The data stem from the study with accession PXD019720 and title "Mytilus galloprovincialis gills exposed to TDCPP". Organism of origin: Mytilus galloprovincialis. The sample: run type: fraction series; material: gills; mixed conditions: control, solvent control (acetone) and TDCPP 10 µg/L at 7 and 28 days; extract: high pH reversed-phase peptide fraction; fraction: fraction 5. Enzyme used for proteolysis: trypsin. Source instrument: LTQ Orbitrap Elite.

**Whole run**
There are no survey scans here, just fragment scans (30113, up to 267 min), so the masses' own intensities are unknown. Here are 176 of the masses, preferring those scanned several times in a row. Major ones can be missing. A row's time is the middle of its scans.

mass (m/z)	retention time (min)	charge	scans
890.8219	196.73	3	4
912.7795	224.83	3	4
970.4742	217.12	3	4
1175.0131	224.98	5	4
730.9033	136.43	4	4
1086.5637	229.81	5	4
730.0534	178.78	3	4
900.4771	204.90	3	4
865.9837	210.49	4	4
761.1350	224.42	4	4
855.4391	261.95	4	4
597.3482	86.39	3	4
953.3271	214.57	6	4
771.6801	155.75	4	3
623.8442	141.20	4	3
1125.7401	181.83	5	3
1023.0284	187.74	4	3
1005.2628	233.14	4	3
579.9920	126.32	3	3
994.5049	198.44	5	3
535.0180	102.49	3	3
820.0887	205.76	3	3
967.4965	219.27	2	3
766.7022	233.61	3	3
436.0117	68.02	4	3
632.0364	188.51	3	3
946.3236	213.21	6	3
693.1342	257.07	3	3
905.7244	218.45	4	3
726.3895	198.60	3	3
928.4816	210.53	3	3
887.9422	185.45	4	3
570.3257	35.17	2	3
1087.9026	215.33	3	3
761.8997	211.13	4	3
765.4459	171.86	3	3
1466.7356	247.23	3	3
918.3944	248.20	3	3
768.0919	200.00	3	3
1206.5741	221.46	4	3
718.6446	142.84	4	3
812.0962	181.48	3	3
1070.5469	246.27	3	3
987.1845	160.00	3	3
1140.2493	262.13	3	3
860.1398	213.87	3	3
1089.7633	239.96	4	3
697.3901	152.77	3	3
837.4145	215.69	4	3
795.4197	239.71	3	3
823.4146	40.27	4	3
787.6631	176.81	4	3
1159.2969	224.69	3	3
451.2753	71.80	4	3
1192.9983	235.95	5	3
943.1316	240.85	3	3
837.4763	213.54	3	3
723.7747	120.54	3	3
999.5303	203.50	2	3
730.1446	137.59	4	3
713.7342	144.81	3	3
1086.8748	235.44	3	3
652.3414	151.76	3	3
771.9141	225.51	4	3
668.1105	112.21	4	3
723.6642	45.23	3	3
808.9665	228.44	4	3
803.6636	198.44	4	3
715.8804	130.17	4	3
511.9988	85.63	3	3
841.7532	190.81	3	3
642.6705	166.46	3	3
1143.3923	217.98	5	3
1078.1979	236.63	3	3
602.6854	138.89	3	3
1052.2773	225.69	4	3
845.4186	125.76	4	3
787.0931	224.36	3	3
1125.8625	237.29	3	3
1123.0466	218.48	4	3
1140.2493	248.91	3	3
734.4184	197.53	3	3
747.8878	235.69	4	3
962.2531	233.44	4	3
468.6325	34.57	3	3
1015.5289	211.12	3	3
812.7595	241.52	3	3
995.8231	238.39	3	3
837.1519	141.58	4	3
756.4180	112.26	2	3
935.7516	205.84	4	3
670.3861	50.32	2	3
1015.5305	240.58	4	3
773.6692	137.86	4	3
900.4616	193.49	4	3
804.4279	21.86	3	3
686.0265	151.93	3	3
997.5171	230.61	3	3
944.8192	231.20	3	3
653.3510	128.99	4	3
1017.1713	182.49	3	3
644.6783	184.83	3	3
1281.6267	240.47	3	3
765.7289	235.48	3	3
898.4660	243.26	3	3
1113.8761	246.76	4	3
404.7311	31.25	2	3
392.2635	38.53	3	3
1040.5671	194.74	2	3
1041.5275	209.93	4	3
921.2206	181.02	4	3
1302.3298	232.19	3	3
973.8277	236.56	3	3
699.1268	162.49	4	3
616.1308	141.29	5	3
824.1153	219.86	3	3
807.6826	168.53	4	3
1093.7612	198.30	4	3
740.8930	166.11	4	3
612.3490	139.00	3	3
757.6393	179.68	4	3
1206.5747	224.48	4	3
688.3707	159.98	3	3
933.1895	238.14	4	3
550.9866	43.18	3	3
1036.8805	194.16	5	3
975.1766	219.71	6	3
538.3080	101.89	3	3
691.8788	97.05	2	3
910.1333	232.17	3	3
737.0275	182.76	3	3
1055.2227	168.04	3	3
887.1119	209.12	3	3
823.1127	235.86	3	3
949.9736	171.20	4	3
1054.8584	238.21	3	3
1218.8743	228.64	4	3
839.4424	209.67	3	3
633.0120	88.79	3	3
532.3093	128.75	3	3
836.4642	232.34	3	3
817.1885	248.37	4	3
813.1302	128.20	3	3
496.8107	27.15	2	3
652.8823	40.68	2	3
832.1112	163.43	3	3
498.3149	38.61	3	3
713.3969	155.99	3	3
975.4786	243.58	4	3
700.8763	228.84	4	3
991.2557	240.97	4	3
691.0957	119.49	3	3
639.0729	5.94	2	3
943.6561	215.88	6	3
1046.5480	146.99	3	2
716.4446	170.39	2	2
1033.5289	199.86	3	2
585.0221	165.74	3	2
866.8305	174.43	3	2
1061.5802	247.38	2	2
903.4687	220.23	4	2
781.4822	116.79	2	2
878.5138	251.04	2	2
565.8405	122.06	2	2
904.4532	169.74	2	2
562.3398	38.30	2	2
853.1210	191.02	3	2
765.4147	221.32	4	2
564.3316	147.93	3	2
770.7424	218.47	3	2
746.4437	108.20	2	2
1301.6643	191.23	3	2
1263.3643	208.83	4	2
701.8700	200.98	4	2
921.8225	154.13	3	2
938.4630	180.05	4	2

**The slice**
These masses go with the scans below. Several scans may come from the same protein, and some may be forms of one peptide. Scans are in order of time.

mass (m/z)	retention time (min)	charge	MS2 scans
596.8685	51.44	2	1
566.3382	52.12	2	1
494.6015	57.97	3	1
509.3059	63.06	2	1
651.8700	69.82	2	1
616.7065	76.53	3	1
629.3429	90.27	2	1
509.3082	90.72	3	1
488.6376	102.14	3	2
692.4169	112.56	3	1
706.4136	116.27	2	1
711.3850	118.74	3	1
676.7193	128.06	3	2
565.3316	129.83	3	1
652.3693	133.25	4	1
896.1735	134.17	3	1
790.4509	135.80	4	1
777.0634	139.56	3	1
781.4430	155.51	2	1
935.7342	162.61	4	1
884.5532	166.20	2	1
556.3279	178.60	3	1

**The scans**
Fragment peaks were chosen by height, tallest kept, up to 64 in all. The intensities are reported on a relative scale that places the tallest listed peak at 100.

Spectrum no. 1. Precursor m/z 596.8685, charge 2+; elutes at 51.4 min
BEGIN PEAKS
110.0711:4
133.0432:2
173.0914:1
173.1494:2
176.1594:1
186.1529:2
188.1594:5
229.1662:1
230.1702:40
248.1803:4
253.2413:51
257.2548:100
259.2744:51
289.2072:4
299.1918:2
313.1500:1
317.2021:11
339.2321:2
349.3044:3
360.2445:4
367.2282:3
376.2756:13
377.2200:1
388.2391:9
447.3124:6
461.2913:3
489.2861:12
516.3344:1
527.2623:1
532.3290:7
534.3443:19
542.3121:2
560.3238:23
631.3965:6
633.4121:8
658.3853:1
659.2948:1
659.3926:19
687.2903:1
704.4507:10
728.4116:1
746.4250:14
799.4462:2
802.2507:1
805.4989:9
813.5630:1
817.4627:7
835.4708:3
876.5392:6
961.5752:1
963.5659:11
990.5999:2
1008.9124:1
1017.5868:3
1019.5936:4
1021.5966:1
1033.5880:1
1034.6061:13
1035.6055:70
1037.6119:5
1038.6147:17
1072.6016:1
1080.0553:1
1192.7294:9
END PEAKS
Likeliest peptide: [TMT6plex]-SATAVSAK[TMT6plex] [high, 99%]
Peak assignments:
ion	m/z
whole tag	230.17
a1	289.21
b1	317.20
a2	360.24
y1	376.28
b2	388.24
y2	447.31
a3	461.29
b3	489.29
y3-H2O	516.33
a4	532.33
y3	534.34
b4-H2O	542.31
b4	560.32
a5	631.40
y4	633.41
b5	659.39
y5	704.45
b6-H2O	728.41
b6	746.43
b7-H2O	799.45
y6	805.50
b7	817.46
y7	876.54
precursor	1192.73

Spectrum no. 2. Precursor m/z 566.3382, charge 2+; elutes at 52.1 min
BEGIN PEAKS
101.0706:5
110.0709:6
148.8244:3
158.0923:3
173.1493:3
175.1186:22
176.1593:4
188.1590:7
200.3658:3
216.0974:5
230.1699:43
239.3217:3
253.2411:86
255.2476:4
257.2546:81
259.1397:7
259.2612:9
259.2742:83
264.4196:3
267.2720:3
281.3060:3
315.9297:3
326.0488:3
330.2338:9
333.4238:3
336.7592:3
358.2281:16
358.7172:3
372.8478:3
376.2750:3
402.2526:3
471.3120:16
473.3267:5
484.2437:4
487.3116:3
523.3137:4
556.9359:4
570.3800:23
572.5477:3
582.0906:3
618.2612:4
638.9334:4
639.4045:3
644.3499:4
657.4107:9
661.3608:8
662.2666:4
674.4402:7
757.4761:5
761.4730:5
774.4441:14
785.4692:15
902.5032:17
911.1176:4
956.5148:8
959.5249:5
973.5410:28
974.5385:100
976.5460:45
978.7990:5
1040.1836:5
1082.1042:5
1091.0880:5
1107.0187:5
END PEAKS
Likeliest peptide: [TMT6plex]-QLVSQATR [fairly high, 85%]
Peak assignments:
ion	m/z
imm. Q	101.07
y1-NH3	158.09
y1	175.12
whole tag	230.17
y2-NH3	259.14
a1	330.23
b1	358.23
b2	471.31
b3	570.38
b4-H2O	639.40
b4	657.41
y6	661.36
a5	757.48
y7	774.44
b5	785.47

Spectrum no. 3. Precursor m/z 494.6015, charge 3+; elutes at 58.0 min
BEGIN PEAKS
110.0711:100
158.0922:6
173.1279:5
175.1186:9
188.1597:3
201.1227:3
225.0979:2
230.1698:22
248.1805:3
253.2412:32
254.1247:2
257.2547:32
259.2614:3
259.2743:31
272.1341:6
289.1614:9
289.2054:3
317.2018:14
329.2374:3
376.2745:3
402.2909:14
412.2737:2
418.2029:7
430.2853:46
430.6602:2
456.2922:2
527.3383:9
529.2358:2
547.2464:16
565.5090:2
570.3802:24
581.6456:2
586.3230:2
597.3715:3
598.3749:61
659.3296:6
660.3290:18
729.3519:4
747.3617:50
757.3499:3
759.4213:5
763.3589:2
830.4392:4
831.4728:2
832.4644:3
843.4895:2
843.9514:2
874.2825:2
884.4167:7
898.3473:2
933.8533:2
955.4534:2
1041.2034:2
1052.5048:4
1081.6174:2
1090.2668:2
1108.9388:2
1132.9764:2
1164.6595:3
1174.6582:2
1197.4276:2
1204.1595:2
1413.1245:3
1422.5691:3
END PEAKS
Likeliest peptide: [TMT6plex]-SIPAHSLEEGGR [high, 99%]
Peak assignments:
ion	m/z
imm. H	110.07
y1-NH3	158.09
internal SL-CO	173.13
y1	175.12
internal SL	201.12
internal HS	225.10
whole tag	230.17
y3-NH3	272.13
y3	289.16
a1	289.21
b1	317.20
a2	402.29
b2-H2O	412.27
y4	418.20
b2	430.29
b3	527.34
y5-H2O	529.24
y5	547.25
a4	570.38
b4	598.37
y6	660.33
y7-H2O	729.35
y7	747.36
y8	884.42
y9	955.45
y10	1052.50

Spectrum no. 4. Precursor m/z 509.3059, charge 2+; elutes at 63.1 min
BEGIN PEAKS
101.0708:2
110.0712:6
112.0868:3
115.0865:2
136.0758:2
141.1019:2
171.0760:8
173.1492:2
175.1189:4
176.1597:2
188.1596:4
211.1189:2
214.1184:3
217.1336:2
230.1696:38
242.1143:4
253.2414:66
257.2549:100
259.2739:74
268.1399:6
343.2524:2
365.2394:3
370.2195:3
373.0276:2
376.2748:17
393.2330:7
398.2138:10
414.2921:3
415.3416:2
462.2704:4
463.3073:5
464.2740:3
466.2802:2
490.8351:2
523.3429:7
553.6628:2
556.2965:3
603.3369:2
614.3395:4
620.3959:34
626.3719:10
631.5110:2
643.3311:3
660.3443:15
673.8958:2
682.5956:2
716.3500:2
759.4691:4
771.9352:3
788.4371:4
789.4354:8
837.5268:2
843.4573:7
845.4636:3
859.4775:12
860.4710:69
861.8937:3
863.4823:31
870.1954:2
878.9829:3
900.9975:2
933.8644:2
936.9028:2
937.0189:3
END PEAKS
Likeliest peptide: [Acetyl]-AGARPFK[TMT6plex] [fairly high, 90%]
Peak assignments:
ion	m/z
imm. R-NH3	112.09
b2	171.08
a3	214.12
whole tag	230.17
b3	242.11
a4	370.22
y1	376.27
b4	398.21
y2	523.34
y3	620.40
y4-NH3	759.47

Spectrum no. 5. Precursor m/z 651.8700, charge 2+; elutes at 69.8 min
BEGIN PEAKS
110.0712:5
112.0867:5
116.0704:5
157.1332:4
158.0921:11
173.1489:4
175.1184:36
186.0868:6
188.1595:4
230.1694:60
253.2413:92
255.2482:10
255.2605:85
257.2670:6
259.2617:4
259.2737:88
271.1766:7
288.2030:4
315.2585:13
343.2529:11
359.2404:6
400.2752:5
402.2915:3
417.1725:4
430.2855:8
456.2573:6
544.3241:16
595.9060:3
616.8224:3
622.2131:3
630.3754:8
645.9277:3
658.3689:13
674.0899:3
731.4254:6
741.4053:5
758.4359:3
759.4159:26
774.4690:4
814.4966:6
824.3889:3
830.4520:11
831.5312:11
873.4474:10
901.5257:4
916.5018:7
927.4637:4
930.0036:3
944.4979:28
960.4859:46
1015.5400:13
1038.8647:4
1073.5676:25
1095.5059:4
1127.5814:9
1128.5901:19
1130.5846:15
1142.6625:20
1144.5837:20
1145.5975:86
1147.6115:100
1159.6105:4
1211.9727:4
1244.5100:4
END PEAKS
Likeliest peptide: [TMT6plex]-LSNNTANALR [high, 99%]
Peak assignments:
ion	m/z
imm. R-NH3	112.09
y1-NH3	158.09
y1	175.12
whole tag	230.17
y2-NH3	271.18
y2	288.20
a1	315.26
b1	343.25
y3	359.24
a2	402.29
internal SNNT	417.17
b2	430.29
y4-NH3	456.26
b3	544.32
a4	630.38
b4	658.37
a5	731.43
b5-H2O	741.41
b5	759.42
b6	830.45
y8	873.45
a7	916.50
b7-NH3	927.46
b7	944.50
y9	960.49
b8	1015.54

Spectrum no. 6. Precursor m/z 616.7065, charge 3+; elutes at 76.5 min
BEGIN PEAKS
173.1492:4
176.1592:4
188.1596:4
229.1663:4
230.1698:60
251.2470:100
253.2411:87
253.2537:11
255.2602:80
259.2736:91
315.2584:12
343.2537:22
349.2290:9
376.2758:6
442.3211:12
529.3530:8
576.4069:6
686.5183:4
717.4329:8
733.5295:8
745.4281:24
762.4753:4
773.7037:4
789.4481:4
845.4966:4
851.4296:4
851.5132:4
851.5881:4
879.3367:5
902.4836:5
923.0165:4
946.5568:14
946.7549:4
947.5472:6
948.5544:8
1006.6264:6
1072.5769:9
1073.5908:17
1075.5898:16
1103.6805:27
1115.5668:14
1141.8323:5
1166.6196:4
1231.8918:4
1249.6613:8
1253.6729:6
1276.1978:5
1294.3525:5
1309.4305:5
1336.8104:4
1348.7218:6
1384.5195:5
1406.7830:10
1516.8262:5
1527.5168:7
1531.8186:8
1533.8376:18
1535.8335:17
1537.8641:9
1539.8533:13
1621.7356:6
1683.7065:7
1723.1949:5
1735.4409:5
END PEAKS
Likeliest peptide: [TMT6plex]-LVSSEPSADK[TMT6plex]K[TMT6plex] [high, 99%]
Peak assignments:
ion	m/z
whole tag	230.17
a1	315.26
b1	343.25
y1	376.28
b2	442.32
b3	529.35
a5	717.43
y2	733.53
b5	745.43
y5	1006.63
y6	1103.68
b9	1115.57
y9	1406.78

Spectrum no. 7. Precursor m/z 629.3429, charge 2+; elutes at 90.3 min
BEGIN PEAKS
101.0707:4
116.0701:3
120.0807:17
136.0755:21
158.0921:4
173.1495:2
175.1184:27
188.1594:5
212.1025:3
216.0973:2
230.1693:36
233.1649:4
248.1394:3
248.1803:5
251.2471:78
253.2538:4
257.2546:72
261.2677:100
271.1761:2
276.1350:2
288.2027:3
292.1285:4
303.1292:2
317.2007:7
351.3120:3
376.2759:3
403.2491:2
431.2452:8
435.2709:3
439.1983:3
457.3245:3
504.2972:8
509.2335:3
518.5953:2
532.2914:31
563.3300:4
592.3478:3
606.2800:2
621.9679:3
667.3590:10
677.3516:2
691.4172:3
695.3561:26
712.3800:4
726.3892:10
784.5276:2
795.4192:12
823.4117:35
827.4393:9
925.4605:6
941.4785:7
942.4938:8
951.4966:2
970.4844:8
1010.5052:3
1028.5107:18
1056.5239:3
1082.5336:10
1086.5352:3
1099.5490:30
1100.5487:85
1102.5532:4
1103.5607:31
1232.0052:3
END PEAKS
Likeliest peptide: [TMT6plex]-SNTYQFIR [high, 99%]
Peak assignments:
ion	m/z
imm. Q	101.07
imm. F	120.08
imm. Y	136.08
y1-NH3	158.09
y1	175.12
whole tag	230.17
y2-NH3	271.18
y2	288.20
b1	317.20
a2	403.25
b2	431.25
y3	435.27
internal YQF	439.20
a3	504.30
b3	532.29
y4	563.33
a4	667.36
b4-H2O	677.35
b4	695.36
y5	726.39
a5	795.42
b5	823.41
y6	827.44
y7	941.48
b6	970.48

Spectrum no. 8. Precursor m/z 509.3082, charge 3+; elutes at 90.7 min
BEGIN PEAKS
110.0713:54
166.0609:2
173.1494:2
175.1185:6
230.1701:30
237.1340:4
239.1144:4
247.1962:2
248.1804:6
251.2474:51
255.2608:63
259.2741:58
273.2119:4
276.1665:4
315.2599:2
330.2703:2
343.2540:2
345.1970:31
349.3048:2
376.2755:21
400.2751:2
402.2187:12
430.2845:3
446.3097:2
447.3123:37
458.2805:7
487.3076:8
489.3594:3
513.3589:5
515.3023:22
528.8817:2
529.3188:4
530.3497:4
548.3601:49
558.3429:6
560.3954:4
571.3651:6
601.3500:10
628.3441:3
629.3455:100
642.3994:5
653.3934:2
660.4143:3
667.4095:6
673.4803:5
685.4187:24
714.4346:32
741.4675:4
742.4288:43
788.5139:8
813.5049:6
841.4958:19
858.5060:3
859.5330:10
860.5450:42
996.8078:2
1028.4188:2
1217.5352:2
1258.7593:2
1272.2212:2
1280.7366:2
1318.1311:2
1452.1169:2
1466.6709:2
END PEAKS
Likeliest peptide: [TMT6plex]-N[Deamidated]GINLVHTAK[TMT6plex] [high, 99%]
Peak assignments:
ion	m/z
imm. H	110.07
whole tag	230.17
internal VH	237.13
internal HT	239.11
b1	345.20
y1	376.28
b2	402.22
y2-NH3	430.28
y2	447.31
a3	487.31
b3	515.30
y3-H2O	530.35
y3	548.36
a4	601.35
b4	629.35
y4-H2O	667.41
y4	685.42
a5	714.43
b5	742.43
a6	813.50
b6	841.50

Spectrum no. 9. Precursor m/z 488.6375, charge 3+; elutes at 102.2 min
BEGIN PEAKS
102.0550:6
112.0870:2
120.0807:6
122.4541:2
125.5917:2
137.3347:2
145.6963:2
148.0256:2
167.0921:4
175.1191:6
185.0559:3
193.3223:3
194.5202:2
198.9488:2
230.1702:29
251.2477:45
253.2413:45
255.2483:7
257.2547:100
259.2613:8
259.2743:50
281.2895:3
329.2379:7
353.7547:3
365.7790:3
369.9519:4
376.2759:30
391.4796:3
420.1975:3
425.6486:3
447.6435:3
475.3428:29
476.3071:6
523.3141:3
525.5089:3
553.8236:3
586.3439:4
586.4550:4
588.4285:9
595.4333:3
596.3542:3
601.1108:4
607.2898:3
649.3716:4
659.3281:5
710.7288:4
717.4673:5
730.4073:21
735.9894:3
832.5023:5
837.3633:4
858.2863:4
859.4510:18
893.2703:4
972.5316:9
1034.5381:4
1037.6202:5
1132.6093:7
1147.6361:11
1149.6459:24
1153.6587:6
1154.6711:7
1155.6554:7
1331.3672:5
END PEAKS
Likeliest peptide: [TMT6plex]-VFRDELVK[TMT6plex] [high, 99%]
Peak assignments:
ion	m/z
imm. E	102.06
imm. R-NH3	112.09
imm. F	120.08
whole tag	230.17
b1	329.24
y1	376.28
y2	475.34
b2	476.31
y3	588.43
y4	717.47
b4-NH3	730.41
y5	832.50
b5-NH3	859.45
b6-NH3	972.53

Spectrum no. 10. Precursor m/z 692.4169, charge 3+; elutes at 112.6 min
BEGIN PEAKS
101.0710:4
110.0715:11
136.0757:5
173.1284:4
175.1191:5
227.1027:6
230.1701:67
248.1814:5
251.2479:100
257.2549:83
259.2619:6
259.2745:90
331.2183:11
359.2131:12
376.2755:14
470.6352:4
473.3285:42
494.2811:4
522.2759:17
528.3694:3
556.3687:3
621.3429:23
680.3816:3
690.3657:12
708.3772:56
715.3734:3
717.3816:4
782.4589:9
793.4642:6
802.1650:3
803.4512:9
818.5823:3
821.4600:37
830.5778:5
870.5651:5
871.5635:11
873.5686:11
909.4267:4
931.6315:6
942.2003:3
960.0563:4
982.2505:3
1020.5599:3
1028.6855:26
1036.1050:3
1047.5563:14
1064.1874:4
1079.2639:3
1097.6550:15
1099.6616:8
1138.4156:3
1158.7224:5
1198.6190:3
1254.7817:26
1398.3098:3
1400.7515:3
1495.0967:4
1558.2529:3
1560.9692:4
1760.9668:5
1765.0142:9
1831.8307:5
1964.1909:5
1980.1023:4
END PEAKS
Likeliest peptide: [TMT6plex]-EYVSLPEPTK[TMT6plex]PK[TMT6plex] [high, 99%]
Peak assignments:
ion	m/z
imm. Y	136.08
whole tag	230.17
a1	331.22
b1	359.21
y1	376.28
y2	473.33
a2	494.28
b2	522.28
internal PTK[TMT6plex]	556.37
b3	621.34
a4	680.38
b4-H2O	690.37
b4	708.38
internal PEPTK[TMT6plex]	782.46
a5	793.46
b5-H2O	803.45
b5	821.46
y4	931.63
y5	1028.69
b7	1047.56
y7	1254.78

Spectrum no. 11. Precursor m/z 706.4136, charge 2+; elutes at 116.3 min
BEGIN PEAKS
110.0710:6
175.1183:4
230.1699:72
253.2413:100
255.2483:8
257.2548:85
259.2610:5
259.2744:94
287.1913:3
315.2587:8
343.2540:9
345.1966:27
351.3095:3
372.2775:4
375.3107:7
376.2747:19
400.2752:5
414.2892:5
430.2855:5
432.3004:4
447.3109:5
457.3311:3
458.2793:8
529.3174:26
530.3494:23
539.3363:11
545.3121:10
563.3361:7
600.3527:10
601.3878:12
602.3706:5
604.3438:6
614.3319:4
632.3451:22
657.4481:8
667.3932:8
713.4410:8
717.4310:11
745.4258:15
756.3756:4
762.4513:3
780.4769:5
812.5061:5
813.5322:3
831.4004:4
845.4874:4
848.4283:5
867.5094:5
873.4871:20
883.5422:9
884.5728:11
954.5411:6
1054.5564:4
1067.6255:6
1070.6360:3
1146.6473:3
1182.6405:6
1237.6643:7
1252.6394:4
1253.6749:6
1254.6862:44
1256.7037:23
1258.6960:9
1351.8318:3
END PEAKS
Likeliest peptide: [TMT6plex]-DLSSLQYK[TMT6plex] [high, 99%]
Peak assignments:
ion	m/z
whole tag	230.17
b1	345.20
y1	376.27
a2	430.29
b2	458.28
y2	539.34
b3	545.31
a4	604.34
b4-H2O	614.33
b4	632.35
y3	667.39
a5	717.43
b5	745.43
y4	780.48
a6	845.49
y5	867.51
b6	873.49
y6	954.54
y7	1067.63

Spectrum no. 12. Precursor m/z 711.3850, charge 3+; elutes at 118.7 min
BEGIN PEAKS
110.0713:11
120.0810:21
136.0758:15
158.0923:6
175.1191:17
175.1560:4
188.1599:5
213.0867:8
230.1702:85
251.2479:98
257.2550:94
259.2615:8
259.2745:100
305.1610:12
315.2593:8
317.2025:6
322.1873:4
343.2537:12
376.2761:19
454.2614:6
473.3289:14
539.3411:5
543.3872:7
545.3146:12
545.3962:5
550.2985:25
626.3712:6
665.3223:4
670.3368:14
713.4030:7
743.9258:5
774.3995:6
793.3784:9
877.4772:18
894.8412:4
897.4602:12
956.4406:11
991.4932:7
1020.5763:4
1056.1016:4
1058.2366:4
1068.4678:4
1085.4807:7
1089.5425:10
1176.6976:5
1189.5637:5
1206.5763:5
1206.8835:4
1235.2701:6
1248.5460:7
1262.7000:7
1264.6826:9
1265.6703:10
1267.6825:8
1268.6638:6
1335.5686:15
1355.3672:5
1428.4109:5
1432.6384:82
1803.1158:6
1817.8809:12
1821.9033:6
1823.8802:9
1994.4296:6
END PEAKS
Likeliest peptide: [TMT6plex]-LK[TMT6plex]PSYEYQDEVFR [high, 99%]
Peak assignments:
ion	m/z
imm. F	120.08
imm. Y	136.08
y1-NH3	158.09
y1	175.12
whole tag	230.17
y2-NH3	305.16
a1	315.26
y2	322.19
b1	343.25
y4	550.30
y5	665.32
y6	793.38
b11-NH3 2+	897.46
y7	956.44
y8-NH3	1068.47
y8	1085.48
b6	1176.70
y9	1248.55
y10	1335.57
y11	1432.64

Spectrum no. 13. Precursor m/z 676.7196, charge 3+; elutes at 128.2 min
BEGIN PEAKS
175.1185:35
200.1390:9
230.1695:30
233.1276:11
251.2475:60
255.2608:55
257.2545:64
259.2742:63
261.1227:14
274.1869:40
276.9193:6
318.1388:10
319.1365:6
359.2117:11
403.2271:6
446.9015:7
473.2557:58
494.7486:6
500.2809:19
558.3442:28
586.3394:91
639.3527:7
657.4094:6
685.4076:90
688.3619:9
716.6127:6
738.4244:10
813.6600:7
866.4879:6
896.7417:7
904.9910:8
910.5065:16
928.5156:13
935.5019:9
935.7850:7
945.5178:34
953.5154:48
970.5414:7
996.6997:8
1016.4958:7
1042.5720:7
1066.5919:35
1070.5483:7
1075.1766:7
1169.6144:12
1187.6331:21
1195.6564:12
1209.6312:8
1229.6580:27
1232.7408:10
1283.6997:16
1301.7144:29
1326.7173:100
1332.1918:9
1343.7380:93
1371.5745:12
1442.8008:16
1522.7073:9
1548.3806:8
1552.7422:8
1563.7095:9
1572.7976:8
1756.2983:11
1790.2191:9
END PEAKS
Likeliest peptide: [TMT6plex]-ENIVPYISQVRPEVR [high, 99%]
Peak assignments:
ion	m/z
y1	175.12
whole tag	230.17
internal PY-CO	233.13
internal PY	261.12
y2	274.19
b1	359.21
y3	403.23
b2	473.26
y4	500.28
a3	558.34
b3	586.34
y5-NH3	639.35
a4	657.41
b4	685.41
internal PYISQV	688.36
y6-NH3	738.42
y7-NH3	866.49
b6	945.52
y8-NH3	953.52
y8	970.54
y9-NH3	1066.59
y10-NH3	1229.66
y11-NH3	1326.72
y11	1343.74
y12	1442.80

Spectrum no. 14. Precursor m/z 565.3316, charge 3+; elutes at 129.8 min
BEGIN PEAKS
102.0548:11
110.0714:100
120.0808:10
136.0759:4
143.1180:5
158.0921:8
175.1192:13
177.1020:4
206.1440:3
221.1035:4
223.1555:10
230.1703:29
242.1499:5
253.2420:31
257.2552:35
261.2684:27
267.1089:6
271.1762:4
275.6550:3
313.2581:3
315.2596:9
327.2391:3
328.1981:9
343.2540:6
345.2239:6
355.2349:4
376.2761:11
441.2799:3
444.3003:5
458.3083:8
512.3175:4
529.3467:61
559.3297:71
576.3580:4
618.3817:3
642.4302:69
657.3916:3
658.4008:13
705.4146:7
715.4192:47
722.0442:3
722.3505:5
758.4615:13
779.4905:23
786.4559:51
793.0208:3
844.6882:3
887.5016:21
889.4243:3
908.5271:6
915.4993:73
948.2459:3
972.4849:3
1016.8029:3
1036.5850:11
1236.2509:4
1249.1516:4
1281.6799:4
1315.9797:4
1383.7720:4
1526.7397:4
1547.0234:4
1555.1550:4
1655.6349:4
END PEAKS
Likeliest peptide: [TMT6plex]-ITDVGAEHIALGLR [high, 99%]
Peak assignments:
ion	m/z
imm. E	102.05
imm. H	110.07
y1-NH3	158.09
y1	175.12
whole tag	230.17
internal ALG	242.15
internal EH	267.11
y2-NH3	271.18
a1	315.26
y3-NH3	328.20
b1	343.25
y3	345.22
internal IALG	355.23
y4-NH3	441.28
b2	444.30
y4	458.31
y5-NH3	512.32
y5	529.35
b3	559.33
y6	642.43
b4	658.40
b5	715.42
a6	758.46
y7	779.49
b6	786.46
a7	887.50
y8	908.53
b7	915.50
y10	1036.59

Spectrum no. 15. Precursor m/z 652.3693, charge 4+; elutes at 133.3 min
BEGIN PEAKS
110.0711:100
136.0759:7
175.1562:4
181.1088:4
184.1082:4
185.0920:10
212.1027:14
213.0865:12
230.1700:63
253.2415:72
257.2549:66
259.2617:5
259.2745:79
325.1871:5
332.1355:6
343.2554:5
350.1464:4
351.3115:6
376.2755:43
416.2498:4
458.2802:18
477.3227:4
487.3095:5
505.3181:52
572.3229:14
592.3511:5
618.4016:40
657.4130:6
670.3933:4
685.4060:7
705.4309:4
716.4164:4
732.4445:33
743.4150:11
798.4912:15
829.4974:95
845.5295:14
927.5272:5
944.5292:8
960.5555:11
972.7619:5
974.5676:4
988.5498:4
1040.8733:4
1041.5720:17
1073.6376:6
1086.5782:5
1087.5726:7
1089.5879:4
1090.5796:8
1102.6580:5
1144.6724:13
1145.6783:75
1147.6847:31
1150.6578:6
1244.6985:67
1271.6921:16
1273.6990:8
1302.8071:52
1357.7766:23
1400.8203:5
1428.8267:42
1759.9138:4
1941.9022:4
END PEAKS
Likeliest peptide: [TMT6plex]-WK[TMT6plex]ELNDLAHPDPNLEK[TMT6plex] [high, 99%]
Peak assignments:
ion	m/z
imm. H	110.07
internal PN-CO	184.11
internal PD-CO	185.09
internal PN	212.10
internal PD	213.09
whole tag	230.17
internal PNL	325.19
internal HPD	350.15
y1	376.28
b1	416.25
y2-H2O	487.31
y2	505.32
y3	618.40
b7-H2O 2+	670.39
y4	732.44
y5	829.50
y6	944.53
y7	1041.57
b6	1244.70
b7	1357.78
a8	1400.82
b8	1428.83

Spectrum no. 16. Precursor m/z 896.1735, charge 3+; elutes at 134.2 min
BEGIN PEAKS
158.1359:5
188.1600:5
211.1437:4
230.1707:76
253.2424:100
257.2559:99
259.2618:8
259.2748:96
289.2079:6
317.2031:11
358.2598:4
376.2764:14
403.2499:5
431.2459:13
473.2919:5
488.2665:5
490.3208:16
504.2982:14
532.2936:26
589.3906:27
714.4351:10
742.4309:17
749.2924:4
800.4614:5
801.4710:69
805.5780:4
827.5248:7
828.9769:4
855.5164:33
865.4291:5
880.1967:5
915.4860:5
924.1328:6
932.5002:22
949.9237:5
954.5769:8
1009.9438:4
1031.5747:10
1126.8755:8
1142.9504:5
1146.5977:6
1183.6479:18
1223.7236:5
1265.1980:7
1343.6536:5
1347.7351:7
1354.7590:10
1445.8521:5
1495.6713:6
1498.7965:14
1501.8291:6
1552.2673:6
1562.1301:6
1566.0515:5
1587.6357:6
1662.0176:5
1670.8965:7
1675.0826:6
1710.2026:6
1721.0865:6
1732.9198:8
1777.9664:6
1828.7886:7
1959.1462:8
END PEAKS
Likeliest peptide: [TMT6plex]-SNTPILVNDK[TMT6plex]DVMPDVNK[TMT6plex] [high, 99%]
Peak assignments:
ion	m/z
whole tag	230.17
a1	289.21
b1	317.20
y1	376.28
a2	403.25
b2	431.25
y2-NH3	473.29
y2	490.32
a3	504.30
b3	532.29
y3	589.39
a5	714.44
b5	742.43
y5	801.47
a6	827.52
b6	855.52
y6-NH3	915.49
y6	932.50
b7	954.58
y7	1031.57
y8	1146.60
b9	1183.65
y11	1732.92

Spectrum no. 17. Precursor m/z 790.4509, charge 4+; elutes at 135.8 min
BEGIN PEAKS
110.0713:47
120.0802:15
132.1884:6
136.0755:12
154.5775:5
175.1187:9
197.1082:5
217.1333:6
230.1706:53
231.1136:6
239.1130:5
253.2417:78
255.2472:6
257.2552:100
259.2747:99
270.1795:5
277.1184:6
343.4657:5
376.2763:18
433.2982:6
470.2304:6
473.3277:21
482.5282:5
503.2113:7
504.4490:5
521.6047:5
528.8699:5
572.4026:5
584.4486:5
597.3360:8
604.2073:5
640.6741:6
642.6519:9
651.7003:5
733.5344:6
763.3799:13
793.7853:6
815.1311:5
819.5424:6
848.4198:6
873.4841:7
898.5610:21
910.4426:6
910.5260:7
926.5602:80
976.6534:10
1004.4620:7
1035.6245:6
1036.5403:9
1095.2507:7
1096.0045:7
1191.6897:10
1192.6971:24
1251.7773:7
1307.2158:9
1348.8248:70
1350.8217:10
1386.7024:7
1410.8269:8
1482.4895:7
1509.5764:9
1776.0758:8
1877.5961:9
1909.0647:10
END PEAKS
Likeliest peptide: [TMT6plex]-RQIVAEHEFEAGTLPFEELK[TMT6plex]K[TMT6plex] [fairly high, 90%]
Peak assignments:
ion	m/z
imm. H	110.07
imm. F	120.08
whole tag	230.17
y1	376.28
internal PFEE	503.21
y2	733.53
y12 2+	910.53
b6	926.56
y6	1251.78
y7	1348.82

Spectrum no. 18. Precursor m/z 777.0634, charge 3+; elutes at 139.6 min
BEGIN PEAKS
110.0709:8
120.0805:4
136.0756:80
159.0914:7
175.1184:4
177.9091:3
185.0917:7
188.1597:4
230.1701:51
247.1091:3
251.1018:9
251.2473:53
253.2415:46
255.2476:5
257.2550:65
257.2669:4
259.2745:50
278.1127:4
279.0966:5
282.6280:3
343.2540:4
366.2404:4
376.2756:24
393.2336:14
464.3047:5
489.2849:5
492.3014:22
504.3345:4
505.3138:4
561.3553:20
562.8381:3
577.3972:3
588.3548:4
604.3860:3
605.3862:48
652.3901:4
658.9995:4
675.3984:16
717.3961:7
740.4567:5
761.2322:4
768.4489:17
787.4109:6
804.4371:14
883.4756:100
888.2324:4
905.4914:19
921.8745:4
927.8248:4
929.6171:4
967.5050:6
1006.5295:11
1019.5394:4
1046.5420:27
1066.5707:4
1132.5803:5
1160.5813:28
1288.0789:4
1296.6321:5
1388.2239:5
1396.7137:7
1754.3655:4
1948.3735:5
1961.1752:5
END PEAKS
Likeliest peptide: [TMT6plex]-YVLYDYNYTTENGQK[TMT6plex] [high, 99%]
Peak assignments:
ion	m/z
imm. Y	136.08
whole tag	230.17
internal YD-CO	251.10
internal YN	278.11
internal YD	279.10
y1	376.28
b1	393.23
a2	464.30
b2	492.30
y2	504.33
y3	561.36
b3	605.39
y4	675.40
a4	740.46
b4	768.45
y5-NH3	787.41
y5	804.44
b5	883.48
y6	905.49
y7	1006.53
b6	1046.54
a7	1132.58
b7	1160.58

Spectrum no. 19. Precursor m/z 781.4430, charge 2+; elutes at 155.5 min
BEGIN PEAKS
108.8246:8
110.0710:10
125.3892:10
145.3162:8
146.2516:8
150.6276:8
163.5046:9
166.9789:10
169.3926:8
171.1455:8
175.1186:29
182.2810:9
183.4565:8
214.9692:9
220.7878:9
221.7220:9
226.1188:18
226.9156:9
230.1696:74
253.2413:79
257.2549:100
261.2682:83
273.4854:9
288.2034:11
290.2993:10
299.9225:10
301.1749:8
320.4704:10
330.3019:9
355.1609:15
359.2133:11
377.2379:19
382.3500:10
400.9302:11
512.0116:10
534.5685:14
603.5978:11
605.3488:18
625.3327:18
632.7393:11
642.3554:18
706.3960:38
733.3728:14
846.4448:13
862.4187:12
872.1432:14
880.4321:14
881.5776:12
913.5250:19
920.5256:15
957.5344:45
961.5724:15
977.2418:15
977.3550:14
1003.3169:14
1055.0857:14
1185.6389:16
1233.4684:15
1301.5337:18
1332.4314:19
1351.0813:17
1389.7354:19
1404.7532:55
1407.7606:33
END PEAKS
Likeliest peptide: [TMT6plex]-FLDTLTPQEIR [high, 99%]
Peak assignments:
ion	m/z
y1	175.12
whole tag	230.17
y2	288.20
b1	377.24
b3	605.35
y5-NH3	625.33
y5	642.36
b4	706.40
b6	920.53
y8	957.53
y10	1185.64

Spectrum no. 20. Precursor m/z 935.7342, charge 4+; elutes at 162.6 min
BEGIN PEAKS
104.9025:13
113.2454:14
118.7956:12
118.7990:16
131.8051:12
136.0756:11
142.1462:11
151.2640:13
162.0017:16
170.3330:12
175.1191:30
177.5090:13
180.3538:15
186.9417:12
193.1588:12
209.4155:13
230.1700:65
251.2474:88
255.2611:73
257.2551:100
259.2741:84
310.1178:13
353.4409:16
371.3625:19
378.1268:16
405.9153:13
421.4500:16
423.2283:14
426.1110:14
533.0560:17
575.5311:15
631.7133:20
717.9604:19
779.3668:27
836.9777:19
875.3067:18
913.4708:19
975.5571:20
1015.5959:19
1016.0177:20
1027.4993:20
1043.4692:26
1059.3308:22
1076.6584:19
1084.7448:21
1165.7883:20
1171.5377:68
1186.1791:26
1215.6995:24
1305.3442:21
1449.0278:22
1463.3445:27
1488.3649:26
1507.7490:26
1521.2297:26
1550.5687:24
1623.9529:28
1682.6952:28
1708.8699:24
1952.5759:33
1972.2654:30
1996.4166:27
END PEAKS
Likeliest peptide: [TMT6plex]-K[TMT6plex]APEMLSTEDFFLDK[TMT6plex]EGAYTPEQSYR [low, 60%]
Peak assignments:
ion	m/z
imm. Y	136.08
y1	175.12
whole tag	230.17
y6	779.37
b5	1015.60
y8	1043.47
y10	1171.54
b7	1215.70

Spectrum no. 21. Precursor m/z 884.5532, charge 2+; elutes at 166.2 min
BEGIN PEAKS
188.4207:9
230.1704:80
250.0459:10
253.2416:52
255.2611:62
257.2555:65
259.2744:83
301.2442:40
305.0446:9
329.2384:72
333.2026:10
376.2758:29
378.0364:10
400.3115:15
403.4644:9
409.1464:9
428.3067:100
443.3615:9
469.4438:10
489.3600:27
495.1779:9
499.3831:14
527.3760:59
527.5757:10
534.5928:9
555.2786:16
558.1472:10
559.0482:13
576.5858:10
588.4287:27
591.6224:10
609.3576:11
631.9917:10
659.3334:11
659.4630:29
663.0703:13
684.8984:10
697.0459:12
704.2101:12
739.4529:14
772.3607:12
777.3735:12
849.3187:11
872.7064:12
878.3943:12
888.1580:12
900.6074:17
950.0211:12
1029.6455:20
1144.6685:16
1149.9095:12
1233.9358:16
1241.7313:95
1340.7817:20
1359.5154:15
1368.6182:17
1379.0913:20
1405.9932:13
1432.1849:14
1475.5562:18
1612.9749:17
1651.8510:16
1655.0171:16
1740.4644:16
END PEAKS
Likeliest peptide: [TMT6plex]-VVVPDEAGLAVLK[TMT6plex] [high, 99%]
Peak assignments:
ion	m/z
whole tag	230.17
a1	301.24
b1	329.24
y1	376.28
a2	400.31
b2	428.31
y2	489.36
a3	499.38
b3	527.38
y3	588.43
y4	659.46
b5	739.45
y7	900.61
y8	1029.65
y9	1144.67
y10	1241.73

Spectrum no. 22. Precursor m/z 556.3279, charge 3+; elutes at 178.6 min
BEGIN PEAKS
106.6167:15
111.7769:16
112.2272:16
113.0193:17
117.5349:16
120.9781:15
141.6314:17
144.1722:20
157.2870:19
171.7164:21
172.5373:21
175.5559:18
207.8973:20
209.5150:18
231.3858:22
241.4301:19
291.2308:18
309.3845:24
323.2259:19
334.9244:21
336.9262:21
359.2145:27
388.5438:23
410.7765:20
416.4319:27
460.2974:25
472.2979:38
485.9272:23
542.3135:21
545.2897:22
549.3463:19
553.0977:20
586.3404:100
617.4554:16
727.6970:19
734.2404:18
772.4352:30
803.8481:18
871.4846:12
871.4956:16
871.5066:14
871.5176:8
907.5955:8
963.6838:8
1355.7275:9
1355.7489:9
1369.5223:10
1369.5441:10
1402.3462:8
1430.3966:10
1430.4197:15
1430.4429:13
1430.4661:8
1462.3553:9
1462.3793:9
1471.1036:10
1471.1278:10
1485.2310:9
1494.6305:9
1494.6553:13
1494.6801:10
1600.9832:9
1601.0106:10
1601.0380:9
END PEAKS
Likeliest peptide: [TMT6plex]-EINPIVNAIIGER [fairly high, 90%]
Peak assignments:
ion	m/z
b1	359.21
b2	472.30
b3	586.34
y7	772.44
y8	871.50

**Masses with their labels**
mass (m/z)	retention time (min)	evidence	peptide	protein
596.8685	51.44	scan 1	[TMT6plex]-SATAVSAK[TMT6plex]	AAA domain-containing protein (A0A8B6DIC5)
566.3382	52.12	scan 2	[TMT6plex]-QLVSQATR	Nitric oxide synthase 1 (A0A8B6G6T2)
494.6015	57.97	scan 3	[TMT6plex]-SIPAHSLEEGGR	Uncharacterized protein (A0A8B6ES39)
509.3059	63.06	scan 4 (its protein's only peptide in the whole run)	[Acetyl]-AGARPFK[TMT6plex]	Uncharacterized protein (A0A3L5TRI1) (rests on one peptide)
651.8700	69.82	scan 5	[TMT6plex]-LSNNTANALR	Uncharacterized protein (A0A8B6FGP2)
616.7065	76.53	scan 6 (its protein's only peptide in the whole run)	[TMT6plex]-LVSSEPSADK[TMT6plex]K[TMT6plex]	Cilia- and flagella-associated protein 251 (A0A8B6G5Z8) (rests on one peptide)
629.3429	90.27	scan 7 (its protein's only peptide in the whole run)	[TMT6plex]-SNTYQFIR	Uncharacterized protein (A0A8B6DMT7) (rests on one peptide)
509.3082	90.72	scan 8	[TMT6plex]-N[Deamidated]GINLVHTAK[TMT6plex]	DnaJ homolog subfamily B member 13 (A0A8B6DBX9)
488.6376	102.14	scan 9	[TMT6plex]-VFRDELVK[TMT6plex]	AAA domain-containing protein (A0A8B6DIC5)
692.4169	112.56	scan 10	[TMT6plex]-EYVSLPEPTK[TMT6plex]PK[TMT6plex]	Uncharacterized protein (A0A8B6FGP2)
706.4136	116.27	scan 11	[TMT6plex]-DLSSLQYK[TMT6plex]	Uncharacterized protein (A0A8B6FGP2)
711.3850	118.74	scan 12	[TMT6plex]-LK[TMT6plex]PSYEYQDEVFR	Nitric oxide synthase 1 (A0A8B6G6T2)
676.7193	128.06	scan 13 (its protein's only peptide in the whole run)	[TMT6plex]-ENIVPYISQVRPEVR	Uncharacterized protein (A0A8B6BG88) (rests on one peptide)
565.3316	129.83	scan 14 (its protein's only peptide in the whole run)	[TMT6plex]-ITDVGAEHIALGLR	Leucine-rich repeat-containing protein 71 (A0A8B6HPP0) (rests on one peptide)
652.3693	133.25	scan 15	[TMT6plex]-WK[TMT6plex]ELNDLAHPDPNLEK[TMT6plex]	Uncharacterized protein (A0A8B6FGP2)
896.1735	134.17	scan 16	[TMT6plex]-SNTPILVNDK[TMT6plex]DVMPDVNK[TMT6plex]	Glucose-6-phosphate isomerase (A0A8B6H328)
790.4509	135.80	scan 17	[TMT6plex]-RQIVAEHEFEAGTLPFEELK[TMT6plex]K[TMT6plex]	Cofilin (A0A8B6CVU1)
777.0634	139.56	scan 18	[TMT6plex]-YVLYDYNYTTENGQK[TMT6plex]	Cofilin (A0A8B6CVU1)
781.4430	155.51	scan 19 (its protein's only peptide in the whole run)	[TMT6plex]-FLDTLTPQEIR	DUF4200 domain-containing protein (A0A8B6DXH9) (rests on one peptide)
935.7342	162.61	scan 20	[TMT6plex]-K[TMT6plex]APEMLSTEDFFLDK[TMT6plex]EGAYTPEQSYR (uncertain)	Uncharacterized protein (A0A8B6ES39), if the peptide is right
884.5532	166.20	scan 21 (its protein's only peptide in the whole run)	[TMT6plex]-VVVPDEAGLAVLK[TMT6plex]	Uncharacterized protein (A0A8B6D982) (rests on one peptide)
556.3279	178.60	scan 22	[TMT6plex]-EINPIVNAIIGER	Fatty acid amide hydrolase 2 (A0A8B6C851)

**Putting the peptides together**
- Scans 1 and 9: 2 peptides of AAA domain-containing protein (MGAL_10B041690, A0A8B6DIC5). These scans cover residues 176-183 and 285-292 of its 402 residues.
- Scans 2 and 12: 2 peptides of Nitric oxide synthase 1 (MGAL_10B001280, A0A8B6G6T2). These scans cover residues 718-730 and 1132-1139 of its 1498 residues.
- Scans 5, 10, 11 and 15: 4 peptides of Uncharacterized protein (MGAL_10B020840, A0A8B6FGP2). These scans cover residues 201-210, 316-327, 333-348 and 409-416 of its 820 residues.
- Scans 17 and 18: 2 peptides of Cofilin (MGAL_10B014486, A0A8B6CVU1). These scans cover residues 43-63 and 72-86 of its 146 residues.